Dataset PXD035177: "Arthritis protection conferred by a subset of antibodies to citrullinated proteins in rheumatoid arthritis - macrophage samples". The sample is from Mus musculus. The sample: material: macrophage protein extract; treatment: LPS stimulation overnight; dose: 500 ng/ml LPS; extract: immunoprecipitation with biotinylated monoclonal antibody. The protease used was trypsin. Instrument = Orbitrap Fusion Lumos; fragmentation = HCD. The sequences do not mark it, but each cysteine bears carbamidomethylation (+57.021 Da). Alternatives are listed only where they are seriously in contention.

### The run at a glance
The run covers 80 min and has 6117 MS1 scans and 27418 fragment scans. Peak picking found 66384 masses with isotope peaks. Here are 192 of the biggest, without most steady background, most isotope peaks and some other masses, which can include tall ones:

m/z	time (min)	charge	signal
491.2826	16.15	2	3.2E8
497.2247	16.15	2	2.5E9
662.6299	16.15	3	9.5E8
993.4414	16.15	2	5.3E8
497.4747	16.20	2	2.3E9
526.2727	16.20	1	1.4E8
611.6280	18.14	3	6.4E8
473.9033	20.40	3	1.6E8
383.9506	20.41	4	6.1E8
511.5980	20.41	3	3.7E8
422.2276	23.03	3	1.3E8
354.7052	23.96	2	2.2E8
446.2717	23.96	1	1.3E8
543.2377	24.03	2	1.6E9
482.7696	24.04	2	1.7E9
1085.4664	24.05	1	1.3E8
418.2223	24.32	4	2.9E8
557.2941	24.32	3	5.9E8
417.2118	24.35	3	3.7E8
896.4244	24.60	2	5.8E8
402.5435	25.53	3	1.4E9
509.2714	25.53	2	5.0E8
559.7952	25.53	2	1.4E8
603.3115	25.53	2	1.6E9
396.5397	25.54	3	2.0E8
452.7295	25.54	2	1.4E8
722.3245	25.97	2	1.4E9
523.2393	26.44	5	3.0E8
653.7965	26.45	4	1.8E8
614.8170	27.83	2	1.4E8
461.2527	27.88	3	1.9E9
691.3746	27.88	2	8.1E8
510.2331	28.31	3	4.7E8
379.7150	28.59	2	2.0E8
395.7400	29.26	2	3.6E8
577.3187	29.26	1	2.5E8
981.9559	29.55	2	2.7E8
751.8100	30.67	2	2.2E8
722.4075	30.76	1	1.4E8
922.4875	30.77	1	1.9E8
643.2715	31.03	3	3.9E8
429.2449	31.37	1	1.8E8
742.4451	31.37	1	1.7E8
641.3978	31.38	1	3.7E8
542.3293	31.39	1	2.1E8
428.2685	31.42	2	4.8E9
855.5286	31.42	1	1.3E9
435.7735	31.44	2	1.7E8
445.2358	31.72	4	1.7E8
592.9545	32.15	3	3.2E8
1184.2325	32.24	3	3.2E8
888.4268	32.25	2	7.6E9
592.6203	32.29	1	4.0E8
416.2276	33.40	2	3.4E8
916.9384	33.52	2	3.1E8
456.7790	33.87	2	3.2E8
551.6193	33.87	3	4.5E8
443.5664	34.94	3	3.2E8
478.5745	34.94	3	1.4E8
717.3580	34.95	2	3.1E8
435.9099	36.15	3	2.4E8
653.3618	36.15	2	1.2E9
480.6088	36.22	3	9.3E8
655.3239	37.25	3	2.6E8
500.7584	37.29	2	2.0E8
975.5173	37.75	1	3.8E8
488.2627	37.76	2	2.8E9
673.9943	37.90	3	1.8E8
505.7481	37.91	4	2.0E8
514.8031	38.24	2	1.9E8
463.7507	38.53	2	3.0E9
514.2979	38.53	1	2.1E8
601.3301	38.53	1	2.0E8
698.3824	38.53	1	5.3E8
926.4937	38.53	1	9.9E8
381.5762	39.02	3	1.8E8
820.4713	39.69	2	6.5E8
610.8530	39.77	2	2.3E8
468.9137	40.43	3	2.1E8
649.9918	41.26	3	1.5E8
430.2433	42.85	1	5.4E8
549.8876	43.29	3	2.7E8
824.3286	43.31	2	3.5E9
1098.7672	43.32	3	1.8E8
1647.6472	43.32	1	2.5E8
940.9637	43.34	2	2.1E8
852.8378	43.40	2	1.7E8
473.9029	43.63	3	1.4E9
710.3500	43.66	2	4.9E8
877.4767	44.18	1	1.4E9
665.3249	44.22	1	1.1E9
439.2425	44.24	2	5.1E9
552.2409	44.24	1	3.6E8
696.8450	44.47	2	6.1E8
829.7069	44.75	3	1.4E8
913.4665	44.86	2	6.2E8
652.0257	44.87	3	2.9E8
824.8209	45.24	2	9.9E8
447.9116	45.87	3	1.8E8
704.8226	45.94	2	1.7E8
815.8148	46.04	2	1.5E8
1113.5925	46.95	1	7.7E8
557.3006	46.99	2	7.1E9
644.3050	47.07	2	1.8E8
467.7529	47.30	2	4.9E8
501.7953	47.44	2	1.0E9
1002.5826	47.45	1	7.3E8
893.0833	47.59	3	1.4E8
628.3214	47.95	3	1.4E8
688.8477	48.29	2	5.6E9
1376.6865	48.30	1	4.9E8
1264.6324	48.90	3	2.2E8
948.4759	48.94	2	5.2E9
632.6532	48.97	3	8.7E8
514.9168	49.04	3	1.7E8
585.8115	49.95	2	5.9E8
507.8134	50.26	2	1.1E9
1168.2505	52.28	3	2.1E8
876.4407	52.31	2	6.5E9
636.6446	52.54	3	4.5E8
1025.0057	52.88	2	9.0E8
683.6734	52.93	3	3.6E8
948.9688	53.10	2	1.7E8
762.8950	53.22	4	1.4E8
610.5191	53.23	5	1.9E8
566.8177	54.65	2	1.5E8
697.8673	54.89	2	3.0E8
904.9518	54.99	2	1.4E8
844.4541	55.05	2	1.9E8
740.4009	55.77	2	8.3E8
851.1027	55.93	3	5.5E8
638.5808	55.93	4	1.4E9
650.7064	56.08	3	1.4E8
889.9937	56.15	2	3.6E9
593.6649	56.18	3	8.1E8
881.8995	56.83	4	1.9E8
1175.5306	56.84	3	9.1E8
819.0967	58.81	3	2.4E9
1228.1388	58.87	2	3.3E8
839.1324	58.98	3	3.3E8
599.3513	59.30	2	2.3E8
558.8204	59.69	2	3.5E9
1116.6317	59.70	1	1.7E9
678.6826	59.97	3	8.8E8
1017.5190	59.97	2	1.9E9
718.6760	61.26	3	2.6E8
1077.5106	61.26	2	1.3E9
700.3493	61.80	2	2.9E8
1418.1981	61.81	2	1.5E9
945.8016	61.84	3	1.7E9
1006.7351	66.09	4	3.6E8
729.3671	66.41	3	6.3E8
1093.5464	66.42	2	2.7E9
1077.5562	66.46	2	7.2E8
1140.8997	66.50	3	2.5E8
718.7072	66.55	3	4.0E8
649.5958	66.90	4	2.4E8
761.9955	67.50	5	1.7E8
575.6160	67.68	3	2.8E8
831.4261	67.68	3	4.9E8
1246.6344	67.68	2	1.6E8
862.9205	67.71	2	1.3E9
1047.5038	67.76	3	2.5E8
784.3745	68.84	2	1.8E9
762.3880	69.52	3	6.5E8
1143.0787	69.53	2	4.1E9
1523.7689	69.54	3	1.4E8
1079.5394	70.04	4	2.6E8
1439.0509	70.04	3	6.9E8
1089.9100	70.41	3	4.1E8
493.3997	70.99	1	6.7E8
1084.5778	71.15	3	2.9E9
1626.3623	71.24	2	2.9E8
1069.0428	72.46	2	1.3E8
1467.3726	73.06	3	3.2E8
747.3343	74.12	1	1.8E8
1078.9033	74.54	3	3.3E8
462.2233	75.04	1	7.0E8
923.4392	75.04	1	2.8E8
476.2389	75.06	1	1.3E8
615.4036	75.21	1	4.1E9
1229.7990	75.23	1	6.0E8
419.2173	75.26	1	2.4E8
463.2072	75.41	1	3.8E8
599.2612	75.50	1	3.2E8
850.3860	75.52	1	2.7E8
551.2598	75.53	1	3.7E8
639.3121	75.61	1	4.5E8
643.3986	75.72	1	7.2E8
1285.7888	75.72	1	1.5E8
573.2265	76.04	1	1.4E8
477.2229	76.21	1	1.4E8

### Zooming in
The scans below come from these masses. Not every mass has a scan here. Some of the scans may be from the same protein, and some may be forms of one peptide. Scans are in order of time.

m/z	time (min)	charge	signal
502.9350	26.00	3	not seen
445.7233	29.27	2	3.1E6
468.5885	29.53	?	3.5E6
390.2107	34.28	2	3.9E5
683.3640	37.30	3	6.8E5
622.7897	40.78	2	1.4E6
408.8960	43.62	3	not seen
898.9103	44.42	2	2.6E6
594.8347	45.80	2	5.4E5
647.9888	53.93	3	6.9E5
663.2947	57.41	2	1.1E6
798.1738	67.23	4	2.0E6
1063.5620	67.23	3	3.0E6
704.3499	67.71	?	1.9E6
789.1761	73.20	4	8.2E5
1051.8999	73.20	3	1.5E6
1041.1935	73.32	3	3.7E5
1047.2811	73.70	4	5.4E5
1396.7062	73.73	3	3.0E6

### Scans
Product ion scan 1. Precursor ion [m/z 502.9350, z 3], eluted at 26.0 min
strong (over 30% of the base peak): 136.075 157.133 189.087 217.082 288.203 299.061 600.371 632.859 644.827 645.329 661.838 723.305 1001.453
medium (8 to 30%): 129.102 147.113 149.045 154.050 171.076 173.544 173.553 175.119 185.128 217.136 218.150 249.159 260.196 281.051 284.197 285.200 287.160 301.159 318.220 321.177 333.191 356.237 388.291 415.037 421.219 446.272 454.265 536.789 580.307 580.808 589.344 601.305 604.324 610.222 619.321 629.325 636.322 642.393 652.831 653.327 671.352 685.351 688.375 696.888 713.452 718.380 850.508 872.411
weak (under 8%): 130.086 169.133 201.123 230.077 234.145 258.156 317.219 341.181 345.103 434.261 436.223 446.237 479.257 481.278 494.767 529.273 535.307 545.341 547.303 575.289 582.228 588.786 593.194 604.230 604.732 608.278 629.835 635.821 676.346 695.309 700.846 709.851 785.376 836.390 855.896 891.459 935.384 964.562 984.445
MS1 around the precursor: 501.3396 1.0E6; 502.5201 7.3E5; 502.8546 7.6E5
Best candidate: ALDNDQHLPDKLK
Match confidence: very high
Peak assignments: 129.102 = y1-H2O, 130.086 = y1-NH3, 147.113 = y1, 157.133 = a2, 185.128 = b2, 260.196 = y2, 341.181 = int. PDK, 345.103 = int. DND, 388.291 = y3, 454.265 = int. LPDK, 479.257 = y12 3+, 481.278 = y8-NH3 2+, 547.303 = y9 2+, 600.371 = y5, 604.324 = y10 2+, 652.831 = y11-H2O 2+, 653.327 = y11-NH3 2+, 661.838 = y11 2+, 713.452 = y6, 718.380 = y12 2+, 850.508 = y7

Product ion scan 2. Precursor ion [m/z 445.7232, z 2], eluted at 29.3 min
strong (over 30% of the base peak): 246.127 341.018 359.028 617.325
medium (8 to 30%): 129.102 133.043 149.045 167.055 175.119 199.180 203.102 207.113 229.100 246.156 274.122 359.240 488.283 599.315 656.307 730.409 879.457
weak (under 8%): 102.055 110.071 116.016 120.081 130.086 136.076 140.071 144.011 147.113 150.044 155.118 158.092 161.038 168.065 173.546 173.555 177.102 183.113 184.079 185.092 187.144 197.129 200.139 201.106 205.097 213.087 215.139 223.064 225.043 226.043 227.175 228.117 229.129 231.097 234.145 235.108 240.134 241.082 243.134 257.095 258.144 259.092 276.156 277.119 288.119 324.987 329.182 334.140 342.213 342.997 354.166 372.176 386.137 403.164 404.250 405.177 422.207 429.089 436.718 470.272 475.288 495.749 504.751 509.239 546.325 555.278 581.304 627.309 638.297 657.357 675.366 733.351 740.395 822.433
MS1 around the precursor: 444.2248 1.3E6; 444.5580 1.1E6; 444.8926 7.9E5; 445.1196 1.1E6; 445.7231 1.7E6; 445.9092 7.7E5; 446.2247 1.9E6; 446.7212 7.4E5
Best candidate: CLEELAR
Match confidence: very high
Peak assignments: 102.055 = Imm-E, 133.043 = a1, 158.092 = y1-NH3, 175.119 = y1, 215.139 = int. LE-CO, 229.129 = y2-NH3, 231.097 = int. EE-CO, 241.082 = int. EE-H2O, 243.134 = int. LE, 246.127 = a2, 246.156 = y2, 259.092 = int. EE, 274.122 = b2, 342.213 = y3-NH3, 354.166 = int. LEE-H2O, 359.240 = y3, 372.176 = int. LEE, 403.164 = b3, 436.718 = precursor-H2O 2+, 470.272 = y4-H2O, 488.283 = y4, 599.315 = y5-H2O, 617.325 = y5, 730.409 = y6
Looks chimeric with: IITEGFEAAKEK (3+, m/z 445.91): 147.113 = y1, 227.175 = b2, 276.156 = y2, 404.250 = y3, 475.288 = y4, 546.325 = y5, 675.366 = y6, 822.433 = y7, 879.457 = y8

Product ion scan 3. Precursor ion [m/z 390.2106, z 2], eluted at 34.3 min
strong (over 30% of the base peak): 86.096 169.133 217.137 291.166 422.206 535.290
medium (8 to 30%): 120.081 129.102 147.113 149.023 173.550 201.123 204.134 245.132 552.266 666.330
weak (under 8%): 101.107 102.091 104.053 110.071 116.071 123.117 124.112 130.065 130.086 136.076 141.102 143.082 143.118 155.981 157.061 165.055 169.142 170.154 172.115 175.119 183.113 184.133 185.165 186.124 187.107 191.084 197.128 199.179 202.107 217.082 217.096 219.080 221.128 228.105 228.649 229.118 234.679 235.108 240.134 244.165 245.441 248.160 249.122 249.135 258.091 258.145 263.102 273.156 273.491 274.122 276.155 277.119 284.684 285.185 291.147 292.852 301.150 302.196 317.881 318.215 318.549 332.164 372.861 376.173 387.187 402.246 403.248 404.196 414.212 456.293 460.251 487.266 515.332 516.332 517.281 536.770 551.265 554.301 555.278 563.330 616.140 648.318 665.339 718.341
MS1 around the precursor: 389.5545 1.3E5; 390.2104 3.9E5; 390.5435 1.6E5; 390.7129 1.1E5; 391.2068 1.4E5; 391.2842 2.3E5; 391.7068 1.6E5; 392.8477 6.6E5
Best candidate: LMLMSGK
Match confidence: very high
Peak assignments: 86.096 = Imm-L/I, 101.107 = Imm-K, 104.053 = Imm-M, 129.102 = y1-H2O, 130.086 = y1-NH3, 147.113 = y1, 186.124 = y2-H2O, 187.107 = y2-NH3, 191.084 = int. MS-CO, 204.134 = y2, 217.137 = a2, 219.080 = int. MS, 245.132 = b2, 273.156 = y3-H2O, 291.166 = y3, 332.164 = int. LMS, 376.173 = int. MLM, 404.196 = y4-H2O, 422.206 = y4, 517.281 = y5-H2O, 535.290 = y5, 648.318 = y6-H2O, 666.330 = y6

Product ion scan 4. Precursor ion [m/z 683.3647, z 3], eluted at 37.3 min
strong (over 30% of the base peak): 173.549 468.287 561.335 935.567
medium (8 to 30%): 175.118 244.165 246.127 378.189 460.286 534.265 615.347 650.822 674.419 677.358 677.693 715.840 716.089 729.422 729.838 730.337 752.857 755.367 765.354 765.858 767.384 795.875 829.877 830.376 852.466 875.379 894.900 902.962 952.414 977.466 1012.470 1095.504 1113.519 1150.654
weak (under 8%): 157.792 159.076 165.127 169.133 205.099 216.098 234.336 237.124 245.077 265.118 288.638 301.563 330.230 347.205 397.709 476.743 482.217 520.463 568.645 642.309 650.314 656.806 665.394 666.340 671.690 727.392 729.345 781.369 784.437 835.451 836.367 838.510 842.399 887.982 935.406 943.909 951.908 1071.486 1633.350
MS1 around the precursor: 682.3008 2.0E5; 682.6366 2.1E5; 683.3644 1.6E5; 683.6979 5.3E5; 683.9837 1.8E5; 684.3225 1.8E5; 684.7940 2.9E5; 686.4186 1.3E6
Best candidate: CLAHLATMGGTPVERPLPK
Match confidence: very high
Peak assignments: 216.098 = int. GGT, 244.165 = y2, 246.127 = a2, 468.287 = y8 2+, 482.217 = b4, 568.645 = y16 3+, 666.340 = b6, 677.358 = precursor-H2O 3+, 677.693 = precursor-NH3 3+, 727.392 = y14 2+, 767.384 = b7, 838.510 = y7, 852.466 = y16 2+, 887.982 = y17 2+, 902.962 = b17 2+, 935.567 = y8, 1012.470 = b10, 1095.504 = b11-H2O, 1113.519 = b11, 1150.654 = y11

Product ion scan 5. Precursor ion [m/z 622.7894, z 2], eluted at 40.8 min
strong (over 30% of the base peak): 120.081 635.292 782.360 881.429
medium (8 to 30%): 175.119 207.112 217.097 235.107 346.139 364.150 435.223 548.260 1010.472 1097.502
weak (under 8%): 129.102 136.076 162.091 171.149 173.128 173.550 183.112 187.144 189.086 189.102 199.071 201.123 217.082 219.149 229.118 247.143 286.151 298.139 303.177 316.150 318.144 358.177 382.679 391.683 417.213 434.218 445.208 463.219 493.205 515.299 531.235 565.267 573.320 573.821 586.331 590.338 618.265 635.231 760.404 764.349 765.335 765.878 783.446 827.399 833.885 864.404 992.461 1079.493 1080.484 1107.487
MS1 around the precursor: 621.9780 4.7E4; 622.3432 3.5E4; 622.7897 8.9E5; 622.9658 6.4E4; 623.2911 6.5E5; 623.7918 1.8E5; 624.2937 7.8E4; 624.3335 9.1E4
Best candidate: FSEVFSNMQR
Match confidence: very high
Peak assignments: 120.081 = Imm-F, 175.119 = y1, 189.086 = int. SE-CO, 199.071 = int. SE-H2O, 201.123 = int. EV-CO, 207.112 = a2, 217.082 = int. SE, 217.097 = b2-H2O, 219.149 = int. VF-CO, 229.118 = int. EV, 235.107 = b2, 247.143 = int. VF, 286.151 = y2-NH3, 298.139 = int. SEV-H2O, 303.177 = y2, 316.150 = int. SEV, 346.139 = b3-H2O, 364.150 = b3, 382.679 = y6-H2O 2+, 391.683 = y6 2+, 434.218 = y3, 435.223 = a4, 445.208 = b4-H2O, 463.219 = b4, 531.235 = y4-NH3, 548.260 = y4, 618.265 = y5-NH3, 635.292 = y5, 764.349 = y6-H2O, 765.335 = y6-NH3, 782.360 = y6, 864.404 = y7-NH3, 881.429 = y7, 992.461 = y8-H2O, 1010.472 = y8, 1079.493 = y9-H2O, 1080.484 = y9-NH3, 1097.502 = y9

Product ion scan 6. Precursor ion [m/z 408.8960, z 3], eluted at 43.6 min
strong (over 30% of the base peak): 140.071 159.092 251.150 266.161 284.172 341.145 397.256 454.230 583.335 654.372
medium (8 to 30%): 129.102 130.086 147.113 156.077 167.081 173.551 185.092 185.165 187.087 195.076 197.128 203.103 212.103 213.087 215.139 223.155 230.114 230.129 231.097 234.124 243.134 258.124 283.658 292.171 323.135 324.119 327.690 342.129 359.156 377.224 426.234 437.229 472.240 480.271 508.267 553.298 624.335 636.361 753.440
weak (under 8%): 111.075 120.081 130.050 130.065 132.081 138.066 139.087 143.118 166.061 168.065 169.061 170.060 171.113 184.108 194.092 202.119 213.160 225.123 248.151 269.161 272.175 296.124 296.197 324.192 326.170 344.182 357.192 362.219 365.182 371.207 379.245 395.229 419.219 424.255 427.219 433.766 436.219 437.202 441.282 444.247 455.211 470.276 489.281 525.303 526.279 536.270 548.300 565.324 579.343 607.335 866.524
Best candidate: QTELVAWLHK
Match confidence: very high
Peak assignments: 129.102 = y1-H2O, 130.086 = y1-NH3, 143.118 = int. VA-CO, 147.113 = y1, 159.092 = Imm-W, 171.113 = int. VA, 185.165 = int. LV-CO, 202.119 = a2, 203.103 = int. TE-CO, 212.103 = b2-H2O, 213.087 = b2-NH3, 213.160 = int. LV, 215.139 = int. EL-CO, 223.155 = int. LH-CO, 225.123 = int. EL-H2O, 230.114 = b2, 230.129 = int. AW-CO, 231.097 = int. TE, 243.134 = int. EL, 251.150 = int. LH, 258.124 = int. AW, 266.161 = y2-H2O, 283.658 = y4-NH3 2+, 284.172 = y2, 292.171 = y4 2+, 326.170 = int. TEL-H2O, 327.690 = y5 2+, 341.145 = b3-H2O, 342.129 = b3-NH3, 344.182 = int. TEL, 357.192 = int. VAW, 359.156 = b3, 371.207 = int. AWL, 377.224 = y6 2+, 379.245 = y3-H2O, 397.256 = y3, 433.766 = y7 2+, 437.229 = int. WLH, 444.247 = a4, 454.230 = b4-H2O, 455.211 = b4-NH3, 470.276 = int. LVAW, 472.240 = b4, 489.281 = y8-H2O 2+, 508.267 = int. AWLH, 553.298 = b5-H2O, 565.324 = y4-H2O, 583.335 = y4, 624.335 = b6-H2O, 654.372 = y5, 753.440 = y6, 866.524 = y7

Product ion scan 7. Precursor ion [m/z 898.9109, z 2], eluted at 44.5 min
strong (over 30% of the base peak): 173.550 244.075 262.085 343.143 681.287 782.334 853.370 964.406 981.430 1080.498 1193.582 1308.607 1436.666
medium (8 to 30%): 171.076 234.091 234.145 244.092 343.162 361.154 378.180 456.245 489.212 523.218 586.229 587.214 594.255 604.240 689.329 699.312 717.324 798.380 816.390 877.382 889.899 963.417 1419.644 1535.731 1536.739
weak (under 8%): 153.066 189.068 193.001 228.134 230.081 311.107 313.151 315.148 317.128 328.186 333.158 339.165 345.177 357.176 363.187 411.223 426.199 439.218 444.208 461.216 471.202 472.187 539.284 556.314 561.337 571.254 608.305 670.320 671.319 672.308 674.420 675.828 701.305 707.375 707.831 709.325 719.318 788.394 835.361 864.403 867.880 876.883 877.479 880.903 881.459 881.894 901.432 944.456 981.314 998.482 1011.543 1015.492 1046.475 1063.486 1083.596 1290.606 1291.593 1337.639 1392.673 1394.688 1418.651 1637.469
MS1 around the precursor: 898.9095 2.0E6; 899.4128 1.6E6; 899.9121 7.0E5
Best candidate: CTVQDLVQATSACESK
Match confidence: very high
Peak assignments: 228.134 = int. VQ, 234.091 = a2, 234.145 = y2, 244.075 = b2-H2O, 244.092 = int. QD, 262.085 = b2, 328.186 = int. DLV, 333.158 = a3, 343.143 = b3-H2O, 343.162 = int. VQD, 345.177 = y3-H2O, 357.176 = int. QDL, 361.154 = b3, 363.187 = y3, 444.208 = int. TVQD, 456.245 = int. VQDL, 461.216 = a4, 471.202 = b4-H2O, 472.187 = b4-NH3, 489.212 = b4, 523.218 = y4, 586.229 = b5-H2O, 587.214 = b5-NH3, 594.255 = y5, 604.240 = b5, 681.287 = y6, 689.329 = a6, 699.312 = b6-H2O, 717.324 = b6, 782.334 = y7, 788.394 = a7, 798.380 = b7-H2O, 816.390 = b7, 835.361 = y8-H2O, 853.370 = y8, 889.899 = precursor-H2O 2+, 944.456 = b8, 963.417 = y9-H2O, 964.406 = y9-NH3, 981.430 = y9, 1015.492 = b9, 1080.498 = y10, 1193.582 = y11, 1290.606 = y12-H2O, 1291.593 = y12-NH3, 1308.607 = y12, 1418.651 = y13-H2O, 1419.644 = y13-NH3, 1436.666 = y13, 1535.731 = y14, 1536.739 = y14 isotope

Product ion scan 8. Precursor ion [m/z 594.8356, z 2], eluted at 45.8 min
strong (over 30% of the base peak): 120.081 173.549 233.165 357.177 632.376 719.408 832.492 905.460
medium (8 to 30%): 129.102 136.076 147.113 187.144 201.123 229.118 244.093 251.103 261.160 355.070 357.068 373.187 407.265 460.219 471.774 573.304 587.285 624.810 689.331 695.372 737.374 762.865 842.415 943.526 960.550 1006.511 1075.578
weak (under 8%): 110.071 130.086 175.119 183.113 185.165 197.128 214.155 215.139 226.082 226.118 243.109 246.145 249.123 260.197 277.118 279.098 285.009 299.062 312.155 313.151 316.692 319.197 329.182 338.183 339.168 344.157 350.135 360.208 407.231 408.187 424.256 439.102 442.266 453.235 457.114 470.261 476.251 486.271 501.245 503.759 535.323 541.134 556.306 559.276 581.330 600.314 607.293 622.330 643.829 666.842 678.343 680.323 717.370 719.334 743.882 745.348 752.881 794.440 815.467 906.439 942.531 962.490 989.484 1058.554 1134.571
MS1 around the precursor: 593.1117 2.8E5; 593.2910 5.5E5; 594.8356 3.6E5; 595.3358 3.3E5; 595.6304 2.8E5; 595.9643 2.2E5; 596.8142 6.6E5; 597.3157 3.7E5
Best candidate: LDQISPQFIK
Match confidence: very high
Peak assignments: 120.081 = Imm-F, 129.102 = y1-H2O, 130.086 = y1-NH3, 147.113 = y1, 201.123 = a2, 226.118 = int. PQ, 229.118 = b2, 233.165 = int. FI-CO, 244.093 = int. DQ, 260.197 = y2, 261.160 = int. FI, 313.151 = int. SPQ, 316.692 = y5 2+, 329.182 = a3, 339.168 = b3-H2O, 357.177 = b3, 360.208 = y6 2+, 373.187 = int. PQF, 407.265 = y3, 442.266 = a4, 453.235 = b4-NH3, 460.219 = int. SPQF, 470.261 = b4, 471.774 = y8-H2O 2+, 486.271 = int. PQFI, 535.323 = y4, 632.376 = y5, 719.408 = y6, 815.467 = y7-NH3, 832.492 = y7, 942.531 = y8-H2O, 943.526 = y8-NH3, 960.550 = y8, 1058.554 = y9-NH3, 1075.578 = y9

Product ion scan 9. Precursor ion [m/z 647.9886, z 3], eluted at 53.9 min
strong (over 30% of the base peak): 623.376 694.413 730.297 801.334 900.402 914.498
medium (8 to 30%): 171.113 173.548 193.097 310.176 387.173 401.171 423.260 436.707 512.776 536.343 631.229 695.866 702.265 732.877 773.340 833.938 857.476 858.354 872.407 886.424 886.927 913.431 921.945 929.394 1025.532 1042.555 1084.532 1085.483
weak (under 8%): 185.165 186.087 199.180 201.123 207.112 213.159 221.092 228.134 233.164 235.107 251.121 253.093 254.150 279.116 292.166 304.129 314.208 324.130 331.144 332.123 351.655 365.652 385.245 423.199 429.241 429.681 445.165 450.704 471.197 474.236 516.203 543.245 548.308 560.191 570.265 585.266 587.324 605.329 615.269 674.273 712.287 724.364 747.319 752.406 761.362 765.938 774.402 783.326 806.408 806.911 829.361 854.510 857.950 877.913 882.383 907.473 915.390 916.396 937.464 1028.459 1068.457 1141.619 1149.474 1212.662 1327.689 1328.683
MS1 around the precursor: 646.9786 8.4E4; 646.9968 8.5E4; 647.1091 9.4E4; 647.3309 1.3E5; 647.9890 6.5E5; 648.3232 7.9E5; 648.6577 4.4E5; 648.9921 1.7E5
Best candidate: VACFHDAVQGYASLLYK
Match confidence: very high
Peak assignments: 171.113 = b2, 186.087 = int. QG, 193.097 = int. GY-CO, 201.123 = int. SL, 207.112 = int. YA-CO, 221.092 = int. GY, 228.134 = int. VQ, 235.107 = int. YA, 253.093 = int. HD, 292.166 = y2-H2O, 310.176 = y2, 314.208 = int. SLL, 324.130 = int. HDA, 331.144 = b3, 365.652 = b6 2+, 385.245 = int. ASLL, 401.171 = b7 2+, 423.199 = int. HDAV, 423.260 = y3, 429.241 = y7 2+, 445.165 = int. CFH, 450.704 = b8 2+, 471.197 = int. FHDA, 512.776 = y9-H2O 2+, 516.203 = int. ACFH, 536.343 = y4, 543.245 = b10 2+, 560.191 = int. CFHD, 615.269 = b5, 623.376 = y5, 694.413 = y6, 712.287 = b6-H2O, 724.364 = y13-NH3 2+, 730.297 = b6, 732.877 = y13 2+, 773.340 = a7, 783.326 = b7-H2O, 801.334 = b7, 806.408 = y14 2+, 806.911 = y14 2+ isotope, 857.476 = y7, 872.407 = a8, 877.913 = y15-NH3 2+, 886.424 = y15 2+, 886.927 = y15 2+ isotope, 900.402 = b8, 913.431 = y16-NH3 2+, 914.498 = y8, 921.945 = y16 2+, 1025.532 = y9-NH3, 1028.459 = b9, 1042.555 = y9, 1068.457 = b10-NH3, 1085.483 = b10, 1141.619 = y10, 1212.662 = y11, 1327.689 = y12, 1328.683 = y12 isotope

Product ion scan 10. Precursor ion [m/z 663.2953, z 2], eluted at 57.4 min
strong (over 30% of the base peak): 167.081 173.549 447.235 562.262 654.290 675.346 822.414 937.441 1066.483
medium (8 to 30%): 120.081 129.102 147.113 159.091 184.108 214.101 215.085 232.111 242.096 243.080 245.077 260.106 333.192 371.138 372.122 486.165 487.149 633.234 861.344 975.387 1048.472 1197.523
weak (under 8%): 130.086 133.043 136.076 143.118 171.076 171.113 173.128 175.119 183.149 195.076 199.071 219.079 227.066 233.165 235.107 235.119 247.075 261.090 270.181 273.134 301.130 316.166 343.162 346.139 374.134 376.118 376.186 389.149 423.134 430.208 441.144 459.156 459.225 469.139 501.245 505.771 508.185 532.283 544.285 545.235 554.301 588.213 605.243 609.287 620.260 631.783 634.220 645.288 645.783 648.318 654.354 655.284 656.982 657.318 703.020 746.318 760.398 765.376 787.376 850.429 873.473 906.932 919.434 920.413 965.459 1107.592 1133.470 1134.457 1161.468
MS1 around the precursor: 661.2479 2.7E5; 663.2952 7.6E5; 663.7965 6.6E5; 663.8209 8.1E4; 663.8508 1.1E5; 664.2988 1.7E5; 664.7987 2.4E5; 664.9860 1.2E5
Best candidate: QMEDFLDNWK
Match confidence: very high
Peak assignments: 120.081 = Imm-F, 129.102 = y1-H2O, 130.086 = y1-NH3, 147.113 = y1, 159.091 = Imm-W, 227.066 = int. ED-H2O, 232.111 = a2, 242.096 = b2-H2O, 243.080 = b2-NH3, 245.077 = int. ED, 260.106 = b2, 261.090 = int. ME, 273.134 = int. NW-CO, 301.130 = int. NW, 316.166 = y2-NH3, 333.192 = y2, 343.162 = int. LDN, 371.138 = b3-H2O, 372.122 = b3-NH3, 376.118 = int. MED, 376.186 = int. DFL, 389.149 = b3, 430.208 = y3-NH3, 447.235 = y3, 486.165 = b4-H2O, 487.149 = b4-NH3, 545.235 = y4-NH3, 562.262 = y4, 633.234 = b5-H2O, 634.220 = b5-NH3, 654.290 = precursor-H2O 2+, 675.346 = y5, 746.318 = b6-H2O, 822.414 = y6, 861.344 = b7-H2O, 919.434 = y7-H2O, 920.413 = y7-NH3, 937.441 = y7, 975.387 = b8-H2O, 1048.472 = y8-H2O, 1066.483 = y8, 1161.468 = b9-H2O, 1197.523 = y9

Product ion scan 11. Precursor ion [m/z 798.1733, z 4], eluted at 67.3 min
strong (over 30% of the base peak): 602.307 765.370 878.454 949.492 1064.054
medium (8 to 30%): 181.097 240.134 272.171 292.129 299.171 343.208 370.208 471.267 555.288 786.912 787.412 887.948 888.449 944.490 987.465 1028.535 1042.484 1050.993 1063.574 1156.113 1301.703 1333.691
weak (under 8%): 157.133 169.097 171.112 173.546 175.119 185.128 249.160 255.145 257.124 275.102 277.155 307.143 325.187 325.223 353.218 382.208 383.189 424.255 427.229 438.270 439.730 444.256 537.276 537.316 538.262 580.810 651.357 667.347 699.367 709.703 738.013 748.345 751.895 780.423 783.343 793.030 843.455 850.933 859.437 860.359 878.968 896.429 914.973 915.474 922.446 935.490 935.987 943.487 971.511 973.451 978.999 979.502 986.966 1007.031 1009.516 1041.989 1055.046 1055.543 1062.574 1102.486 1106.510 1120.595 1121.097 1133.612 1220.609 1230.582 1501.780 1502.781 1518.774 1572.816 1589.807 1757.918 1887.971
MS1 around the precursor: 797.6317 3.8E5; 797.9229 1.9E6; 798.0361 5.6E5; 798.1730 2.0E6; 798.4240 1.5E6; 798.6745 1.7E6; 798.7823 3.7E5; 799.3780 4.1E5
Best candidate: GLQAGQPNLILCGHSEVLPAALAIYMQAPR picked at isotope +1
Match confidence: very high
Peak assignments: 157.133 = int. AL-CO, 169.097 = int. PA, 171.112 = b2, 175.119 = y1, 185.128 = int. AL, 240.134 = int. PAA, 249.160 = int. IY-CO, 255.145 = y2-NH3, 257.124 = int. QAG, 272.171 = y2, 277.155 = int. IY, 299.171 = b3, 325.187 = int. PNL, 343.208 = y3, 353.218 = int. LPAA, 370.208 = b4, 383.189 = y6 2+, 424.255 = int. PAALA, 427.229 = b5, 438.270 = int. PNLI, 439.730 = y7 2+, 471.267 = y4, 537.276 = b6-H2O, 538.262 = b6-NH3, 555.288 = b6, 602.307 = y5, 651.357 = y12 2+, 748.345 = y6-NH3, 765.370 = y6, 878.454 = y7, 887.948 = b17 2+, 888.449 = b17 2+ isotope, 935.490 = b18-H2O 2+, 935.987 = b18-H2O 2+ isotope, 944.490 = b18 2+, 949.492 = y8, 1028.535 = b20 2+, 1055.046 = b21-H2O 2+, 1055.543 = b21-NH3 2+, 1062.574 = y9, 1063.574 = y9 isotope, 1064.054 = b21 2+, 1120.595 = b22 2+, 1121.097 = b22 2+ isotope, 1133.612 = y10, 1156.113 = b23 2+, 1301.703 = y12, 1887.971 = b18

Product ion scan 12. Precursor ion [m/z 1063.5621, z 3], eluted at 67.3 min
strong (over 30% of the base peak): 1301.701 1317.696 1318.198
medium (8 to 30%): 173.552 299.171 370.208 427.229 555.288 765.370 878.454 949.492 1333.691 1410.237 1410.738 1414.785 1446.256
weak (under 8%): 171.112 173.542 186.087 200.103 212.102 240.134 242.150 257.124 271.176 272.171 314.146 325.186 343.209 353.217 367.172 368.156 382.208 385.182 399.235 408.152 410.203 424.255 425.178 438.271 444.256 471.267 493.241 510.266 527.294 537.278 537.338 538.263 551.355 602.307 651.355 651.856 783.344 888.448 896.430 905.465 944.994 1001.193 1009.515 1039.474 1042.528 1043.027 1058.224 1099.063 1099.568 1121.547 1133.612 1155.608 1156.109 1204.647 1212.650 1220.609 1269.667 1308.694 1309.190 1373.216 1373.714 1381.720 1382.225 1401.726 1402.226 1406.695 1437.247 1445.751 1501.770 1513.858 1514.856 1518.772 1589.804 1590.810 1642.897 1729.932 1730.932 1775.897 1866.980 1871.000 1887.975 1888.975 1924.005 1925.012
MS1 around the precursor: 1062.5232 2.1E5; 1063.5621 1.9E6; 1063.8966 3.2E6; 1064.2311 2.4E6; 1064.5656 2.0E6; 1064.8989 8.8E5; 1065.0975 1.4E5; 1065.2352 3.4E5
Best candidate: GLQAGQPNLILCGHSEVLPAALAIYMQAPR
Match confidence: very high
Peak assignments: 171.112 = b2, 186.087 = int. GQ, 200.103 = int. QA, 212.102 = int. PN, 240.134 = int. PAA, 242.150 = int. LQ, 257.124 = int. QAG, 271.176 = a3, 272.171 = y2, 299.171 = b3, 325.186 = int. PNL, 343.209 = y3, 353.217 = int. LPAA, 370.208 = b4, 385.182 = int. QAGQ, 399.235 = a5, 410.203 = b5-NH3, 424.255 = int. PAALA, 427.229 = b5, 438.271 = int. PNLI, 471.267 = y4, 527.294 = a6, 537.278 = b6-H2O, 537.338 = int. PAALAI, 538.263 = b6-NH3, 551.355 = int. PNLIL, 555.288 = b6, 602.307 = y5, 651.355 = y12 2+, 651.856 = y12 2+ isotope, 765.370 = y6, 878.454 = y7, 949.492 = y8, 1042.528 = y19 2+, 1099.063 = y20 2+, 1099.568 = y20 2+ isotope, 1133.612 = y10, 1155.608 = y21 2+, 1156.109 = b23 2+, 1204.647 = y11, 1212.650 = b24 2+, 1301.701 = y12, 1308.694 = y24-H2O 2+, 1309.190 = y24-NH3 2+, 1317.696 = y24 2+, 1373.216 = y25-NH3 2+, 1373.714 = y25-NH3 2+ isotope, 1381.720 = y25 2+, 1382.225 = y25 2+ isotope, 1401.726 = y26-NH3 2+, 1402.226 = y26-NH3 2+ isotope, 1410.237 = y26 2+, 1414.785 = y13, 1437.247 = y27-NH3 2+, 1445.751 = y27 2+, 1513.858 = y14, 1514.856 = y14 isotope, 1642.897 = y15, 1729.932 = y16, 1730.932 = y16 isotope, 1866.980 = y17, 1887.975 = b18, 1888.975 = b18 isotope, 1924.005 = y18

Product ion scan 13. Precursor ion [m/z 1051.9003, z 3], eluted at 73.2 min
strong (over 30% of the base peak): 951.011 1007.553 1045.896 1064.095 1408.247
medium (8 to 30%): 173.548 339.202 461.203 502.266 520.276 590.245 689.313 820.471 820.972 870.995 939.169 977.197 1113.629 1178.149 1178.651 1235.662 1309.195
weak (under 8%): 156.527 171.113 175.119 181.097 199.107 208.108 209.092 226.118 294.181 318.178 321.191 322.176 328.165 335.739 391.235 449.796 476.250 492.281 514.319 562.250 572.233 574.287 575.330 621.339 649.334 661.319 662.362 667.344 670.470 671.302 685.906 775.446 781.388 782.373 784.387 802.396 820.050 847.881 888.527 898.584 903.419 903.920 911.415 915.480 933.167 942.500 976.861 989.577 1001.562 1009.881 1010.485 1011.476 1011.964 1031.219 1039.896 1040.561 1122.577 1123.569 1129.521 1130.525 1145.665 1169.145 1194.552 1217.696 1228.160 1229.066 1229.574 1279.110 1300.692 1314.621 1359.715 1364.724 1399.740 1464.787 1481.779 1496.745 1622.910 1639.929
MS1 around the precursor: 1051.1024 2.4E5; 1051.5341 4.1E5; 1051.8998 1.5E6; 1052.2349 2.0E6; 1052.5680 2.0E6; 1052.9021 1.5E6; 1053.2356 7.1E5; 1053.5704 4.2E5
Best candidate: QPLPTFDEVLLCTPATTIEEVELLLRR
Match confidence: very high
Peak assignments: 171.113 = int. PT-CO, 175.119 = y1, 181.097 = int. PT-H2O, 199.107 = int. PT, 208.108 = b2-H2O, 209.092 = b2-NH3, 226.118 = b2, 321.191 = b3-H2O, 322.176 = b3-NH3, 335.739 = y5 2+, 339.202 = b3, 449.796 = y7 2+, 461.203 = int. PTFD, 514.319 = y8 2+, 520.276 = b5-NH3, 590.245 = int. PTFDE, 667.344 = b6-NH3, 670.470 = y5, 685.906 = y11 2+, 689.313 = int. PTFDEV, 781.388 = b7-H2O, 782.373 = b7-NH3, 820.471 = y14 2+, 820.972 = y14 2+ isotope, 870.995 = y15 2+, 898.584 = y7, 911.415 = b8-NH3, 939.169 = y24 3+, 942.500 = y16-NH3 2+, 951.011 = y16 2+, 976.861 = y25 3+, 977.197 = y25 3+ isotope, 1007.553 = y17 2+, 1010.485 = b9-NH3, 1045.896 = precursor-H2O 3+, 1064.095 = y18 2+, 1113.629 = y19 2+, 1122.577 = b10-H2O, 1123.569 = b10-NH3, 1169.145 = y20-H2O 2+, 1178.149 = y20 2+, 1178.651 = y20 2+ isotope, 1235.662 = y21 2+, 1300.692 = y22-NH3 2+, 1309.195 = y22 2+, 1359.715 = y23 2+, 1399.740 = y24-NH3 2+, 1408.247 = y24 2+, 1464.787 = y25 2+, 1481.779 = b26-NH3 2+, 1496.745 = b13-H2O, 1622.910 = y14-NH3, 1639.929 = y14

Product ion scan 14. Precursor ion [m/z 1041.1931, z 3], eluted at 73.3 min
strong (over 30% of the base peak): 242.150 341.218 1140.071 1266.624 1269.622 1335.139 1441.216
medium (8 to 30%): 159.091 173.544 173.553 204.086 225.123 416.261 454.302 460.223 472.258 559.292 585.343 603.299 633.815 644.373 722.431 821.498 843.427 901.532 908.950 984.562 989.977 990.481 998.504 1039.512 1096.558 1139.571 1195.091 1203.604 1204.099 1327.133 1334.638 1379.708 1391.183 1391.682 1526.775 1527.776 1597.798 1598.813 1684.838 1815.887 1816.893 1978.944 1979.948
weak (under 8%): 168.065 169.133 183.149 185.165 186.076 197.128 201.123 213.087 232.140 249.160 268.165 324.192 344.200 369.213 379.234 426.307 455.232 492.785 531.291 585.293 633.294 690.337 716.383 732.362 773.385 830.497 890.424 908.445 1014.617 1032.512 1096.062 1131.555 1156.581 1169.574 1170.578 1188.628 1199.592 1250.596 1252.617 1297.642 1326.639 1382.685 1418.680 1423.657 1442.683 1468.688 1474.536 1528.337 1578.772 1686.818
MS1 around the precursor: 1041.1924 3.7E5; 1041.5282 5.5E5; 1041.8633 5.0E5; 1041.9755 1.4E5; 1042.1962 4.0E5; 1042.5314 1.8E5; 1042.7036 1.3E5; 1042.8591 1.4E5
Best candidate: LQVIMMQSLVYMSAFLPHCLDLDALGR
Match confidence: very high
Peak assignments: 201.123 = int. SL, 225.123 = b2-NH3, 232.140 = y2, 242.150 = b2, 324.192 = b3-NH3, 341.218 = b3, 344.200 = int. VIM, 416.261 = y4, 426.307 = a4, 454.302 = b4, 460.223 = int. MQSL, 472.258 = int. QVIM, 531.291 = y5, 585.293 = y10 2+, 585.343 = b5, 633.815 = y11 2+, 644.373 = y6, 716.383 = b6, 908.445 = y16 2+, 908.950 = y16 2+ isotope, 989.977 = y17 2+, 990.481 = y17 2+ isotope, 1032.512 = y9, 1039.512 = y18 2+, 1096.062 = y19 2+, 1096.558 = y19 2+ isotope, 1139.571 = y20 2+, 1140.071 = y20 2+ isotope, 1169.574 = y10, 1170.578 = y10 isotope, 1195.091 = y21-NH3 2+, 1203.604 = y21 2+, 1204.099 = y21 2+ isotope, 1266.624 = y11, 1334.638 = y23 2+, 1335.139 = y23 2+ isotope, 1379.708 = y12, 1391.183 = y24 2+, 1526.775 = y13, 1527.776 = y13 isotope, 1578.772 = b14-NH3, 1684.838 = y15, 1815.887 = y16, 1816.893 = y16 isotope, 1978.944 = y17, 1979.948 = y17 isotope

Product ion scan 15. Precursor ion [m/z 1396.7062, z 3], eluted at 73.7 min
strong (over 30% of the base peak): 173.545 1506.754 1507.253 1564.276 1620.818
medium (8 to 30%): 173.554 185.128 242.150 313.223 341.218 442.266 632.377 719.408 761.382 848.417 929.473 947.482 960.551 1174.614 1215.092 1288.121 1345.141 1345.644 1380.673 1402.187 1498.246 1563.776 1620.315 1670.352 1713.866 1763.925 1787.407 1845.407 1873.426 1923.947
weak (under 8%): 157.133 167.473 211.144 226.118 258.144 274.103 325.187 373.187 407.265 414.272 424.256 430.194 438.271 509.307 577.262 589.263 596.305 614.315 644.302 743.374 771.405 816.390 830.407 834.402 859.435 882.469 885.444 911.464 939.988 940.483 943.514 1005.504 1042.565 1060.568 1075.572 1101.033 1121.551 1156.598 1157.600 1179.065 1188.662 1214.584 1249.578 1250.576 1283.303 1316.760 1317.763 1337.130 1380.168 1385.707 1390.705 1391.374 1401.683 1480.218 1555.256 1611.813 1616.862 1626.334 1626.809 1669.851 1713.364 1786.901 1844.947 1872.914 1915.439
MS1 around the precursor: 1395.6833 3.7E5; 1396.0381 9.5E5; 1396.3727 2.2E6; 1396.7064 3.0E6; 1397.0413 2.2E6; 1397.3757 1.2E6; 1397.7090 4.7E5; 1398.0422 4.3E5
Best candidate: ALGVTGDFSVLNPLLNFADSFEDFGNEKLDQISPQFIK picked at isotope +2
Match confidence: very high
Peak assignments: 157.133 = a2, 185.128 = b2, 211.144 = int. PL, 226.118 = int. PQ, 242.150 = b3, 258.144 = int. EK, 274.103 = int. TGD, 313.223 = a4, 325.187 = int. LNP, 341.218 = b4, 373.187 = int. PQF, 407.265 = y3, 414.272 = a5, 424.256 = b5-H2O, 438.271 = int. LNPL, 442.266 = b5, 596.305 = b7-H2O, 614.315 = b7, 632.377 = y5, 719.408 = y6, 743.374 = b8-H2O, 761.382 = b8, 830.407 = b9-H2O, 848.417 = b9, 882.469 = y15 2+, 929.473 = b10-H2O, 939.988 = y16 2+, 940.483 = y16 2+ isotope, 947.482 = b10, 960.551 = y8, 1042.565 = b11-H2O, 1060.568 = b11, 1075.572 = y9, 1121.551 = y19 2+, 1156.598 = b12-H2O, 1157.600 = b12-H2O isotope, 1174.614 = b12, 1179.065 = y20 2+, 1188.662 = y10, 1214.584 = y21 2+, 1215.092 = y21 2+ isotope, 1288.121 = y22 2+, 1316.760 = y11, 1317.763 = y11 isotope, 1345.141 = y23 2+, 1345.644 = y23 2+ isotope, 1401.683 = y24 2+, 1402.187 = y24 2+ isotope, 1498.246 = y26-NH3 2+, 1506.754 = y26 2+, 1507.253 = y26 2+ isotope, 1555.256 = y27-NH3 2+, 1563.776 = y27 2+, 1564.276 = y27 2+ isotope, 1611.813 = y28-NH3 2+, 1616.862 = y14, 1620.315 = y28 2+, 1620.818 = y28 2+ isotope, 1669.851 = y29 2+, 1670.352 = y29 2+ isotope, 1713.364 = y30 2+, 1713.866 = y30 2+ isotope, 1763.925 = y15, 1786.901 = y31 2+, 1787.407 = y31 2+ isotope, 1872.914 = y33 2+, 1873.426 = y33 2+ isotope

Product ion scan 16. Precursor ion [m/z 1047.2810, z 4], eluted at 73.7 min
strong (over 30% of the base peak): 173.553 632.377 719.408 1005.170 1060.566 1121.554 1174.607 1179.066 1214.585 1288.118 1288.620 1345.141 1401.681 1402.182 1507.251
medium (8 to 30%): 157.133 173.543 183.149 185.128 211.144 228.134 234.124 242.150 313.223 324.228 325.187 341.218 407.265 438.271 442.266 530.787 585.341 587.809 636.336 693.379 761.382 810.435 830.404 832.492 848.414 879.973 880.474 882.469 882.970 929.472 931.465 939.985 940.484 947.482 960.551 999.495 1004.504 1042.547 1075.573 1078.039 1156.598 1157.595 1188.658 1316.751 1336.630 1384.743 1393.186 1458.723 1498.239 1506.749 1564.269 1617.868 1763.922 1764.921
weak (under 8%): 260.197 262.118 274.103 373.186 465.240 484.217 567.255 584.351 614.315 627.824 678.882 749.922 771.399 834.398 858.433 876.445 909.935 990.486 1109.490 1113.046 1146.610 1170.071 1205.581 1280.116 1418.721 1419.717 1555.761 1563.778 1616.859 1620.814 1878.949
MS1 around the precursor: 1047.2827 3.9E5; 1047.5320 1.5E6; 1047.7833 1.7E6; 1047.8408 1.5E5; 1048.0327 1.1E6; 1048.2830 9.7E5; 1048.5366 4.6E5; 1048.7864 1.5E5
Compared with scan 8, the neutral mass is about 2997.44 Da heavier. The peaks in common include scan 8's y2, y3, y5, y6, y7, y8 and y9.
Best candidate: ALGVTGDFSVLNPLLNFADSFEDFGNEKLDQISPQFIK
Match confidence: very high
Peak assignments: 157.133 = a2, 183.149 = int. PL-CO, 185.128 = b2, 211.144 = int. PL, 228.134 = int. LN, 234.124 = int. NF-CO, 242.150 = b3, 260.197 = y2, 262.118 = int. NF, 274.103 = int. TGD, 313.223 = a4, 324.228 = int. PLL, 325.187 = int. LNP, 341.218 = b4, 373.186 = int. PQF, 407.265 = y3, 438.271 = int. LNPL, 442.266 = b5, 585.341 = int. PLLNF, 614.315 = b7, 632.377 = y5, 719.408 = y6, 761.382 = b8, 830.404 = b9-H2O, 832.492 = y7, 848.414 = b9, 882.469 = y15 2+, 882.970 = y15 2+ isotope, 929.472 = b10-H2O, 931.465 = y16-NH3 2+, 939.985 = y16 2+, 940.484 = y16 2+ isotope, 947.482 = b10, 960.551 = y8, 1004.504 = y17 2+, 1042.547 = b11-H2O, 1060.566 = b11, 1075.573 = y9, 1078.039 = y18 2+, 1113.046 = y19-NH3 2+, 1121.554 = y19 2+, 1146.610 = a12, 1156.598 = b12-H2O, 1157.595 = b12-H2O isotope, 1170.071 = y20-H2O 2+, 1174.607 = b12, 1179.066 = y20 2+, 1188.658 = y10, 1205.581 = y21-H2O 2+, 1214.585 = y21 2+, 1288.118 = y22 2+, 1288.620 = y22 2+ isotope, 1316.751 = y11, 1336.630 = y23-NH3 2+, 1345.141 = y23 2+, 1384.743 = b14, 1401.681 = y24 2+, 1402.182 = y24 2+ isotope, 1498.239 = y26-NH3 2+, 1506.749 = y26 2+, 1507.251 = y26 2+ isotope, 1563.778 = y27 2+, 1564.269 = y27 2+ isotope, 1616.859 = y14, 1617.868 = y14 isotope, 1763.922 = y15, 1764.921 = y15 isotope, 1878.949 = y16

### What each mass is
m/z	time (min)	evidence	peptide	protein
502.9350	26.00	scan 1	ALDNDQHLPDKLK	Rnf213
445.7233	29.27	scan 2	CLEELAR	Rnf213
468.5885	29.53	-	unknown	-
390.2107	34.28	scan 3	LMLMSGK	Rnf213
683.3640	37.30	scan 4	CLAHLATMGGTPVERPLPK	Rnf213
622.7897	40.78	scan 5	FSEVFSNMQR	Rnf213
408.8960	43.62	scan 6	QTELVAWLHK	Rnf213
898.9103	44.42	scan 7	CTVQDLVQATSACESK	Rnf213
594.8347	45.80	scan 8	LDQISPQFIK	Rnf213
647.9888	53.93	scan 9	VACFHDAVQGYASLLYK	Rnf213
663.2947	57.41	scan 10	QMEDFLDNWK	Rnf213
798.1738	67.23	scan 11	GLQAGQPNLILCGHSEVLPAALAIYMQAPR picked at isotope +1	Rnf213
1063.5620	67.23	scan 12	GLQAGQPNLILCGHSEVLPAALAIYMQAPR	Rnf213
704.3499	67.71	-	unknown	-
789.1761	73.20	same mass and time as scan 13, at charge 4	QPLPTFDEVLLCTPATTIEEVELLLRR	Rnf213
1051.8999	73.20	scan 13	QPLPTFDEVLLCTPATTIEEVELLLRR	Rnf213
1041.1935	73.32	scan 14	LQVIMMQSLVYMSAFLPHCLDLDALGR	Rnf213
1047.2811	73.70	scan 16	ALGVTGDFSVLNPLLNFADSFEDFGNEKLDQISPQFIK	Rnf213
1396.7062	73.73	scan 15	ALGVTGDFSVLNPLLNFADSFEDFGNEKLDQISPQFIK picked at isotope +2	Rnf213

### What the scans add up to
- Scans 1, 2, 3, 4, 5, 6, 7, 8, 9, 10, 11, 12, 13, 14, 15 and 16: 14 peptides of E3 ubiquitin-protein ligase RNF213 (Rnf213, E9Q555). These scans cover residues 1328-1365, 1380-1396, 1425-1441, 1461-1473, 1555-1561, 1573-1582, 1641-1650, 1698-1713 and 1740-1842 of its 5148 residues.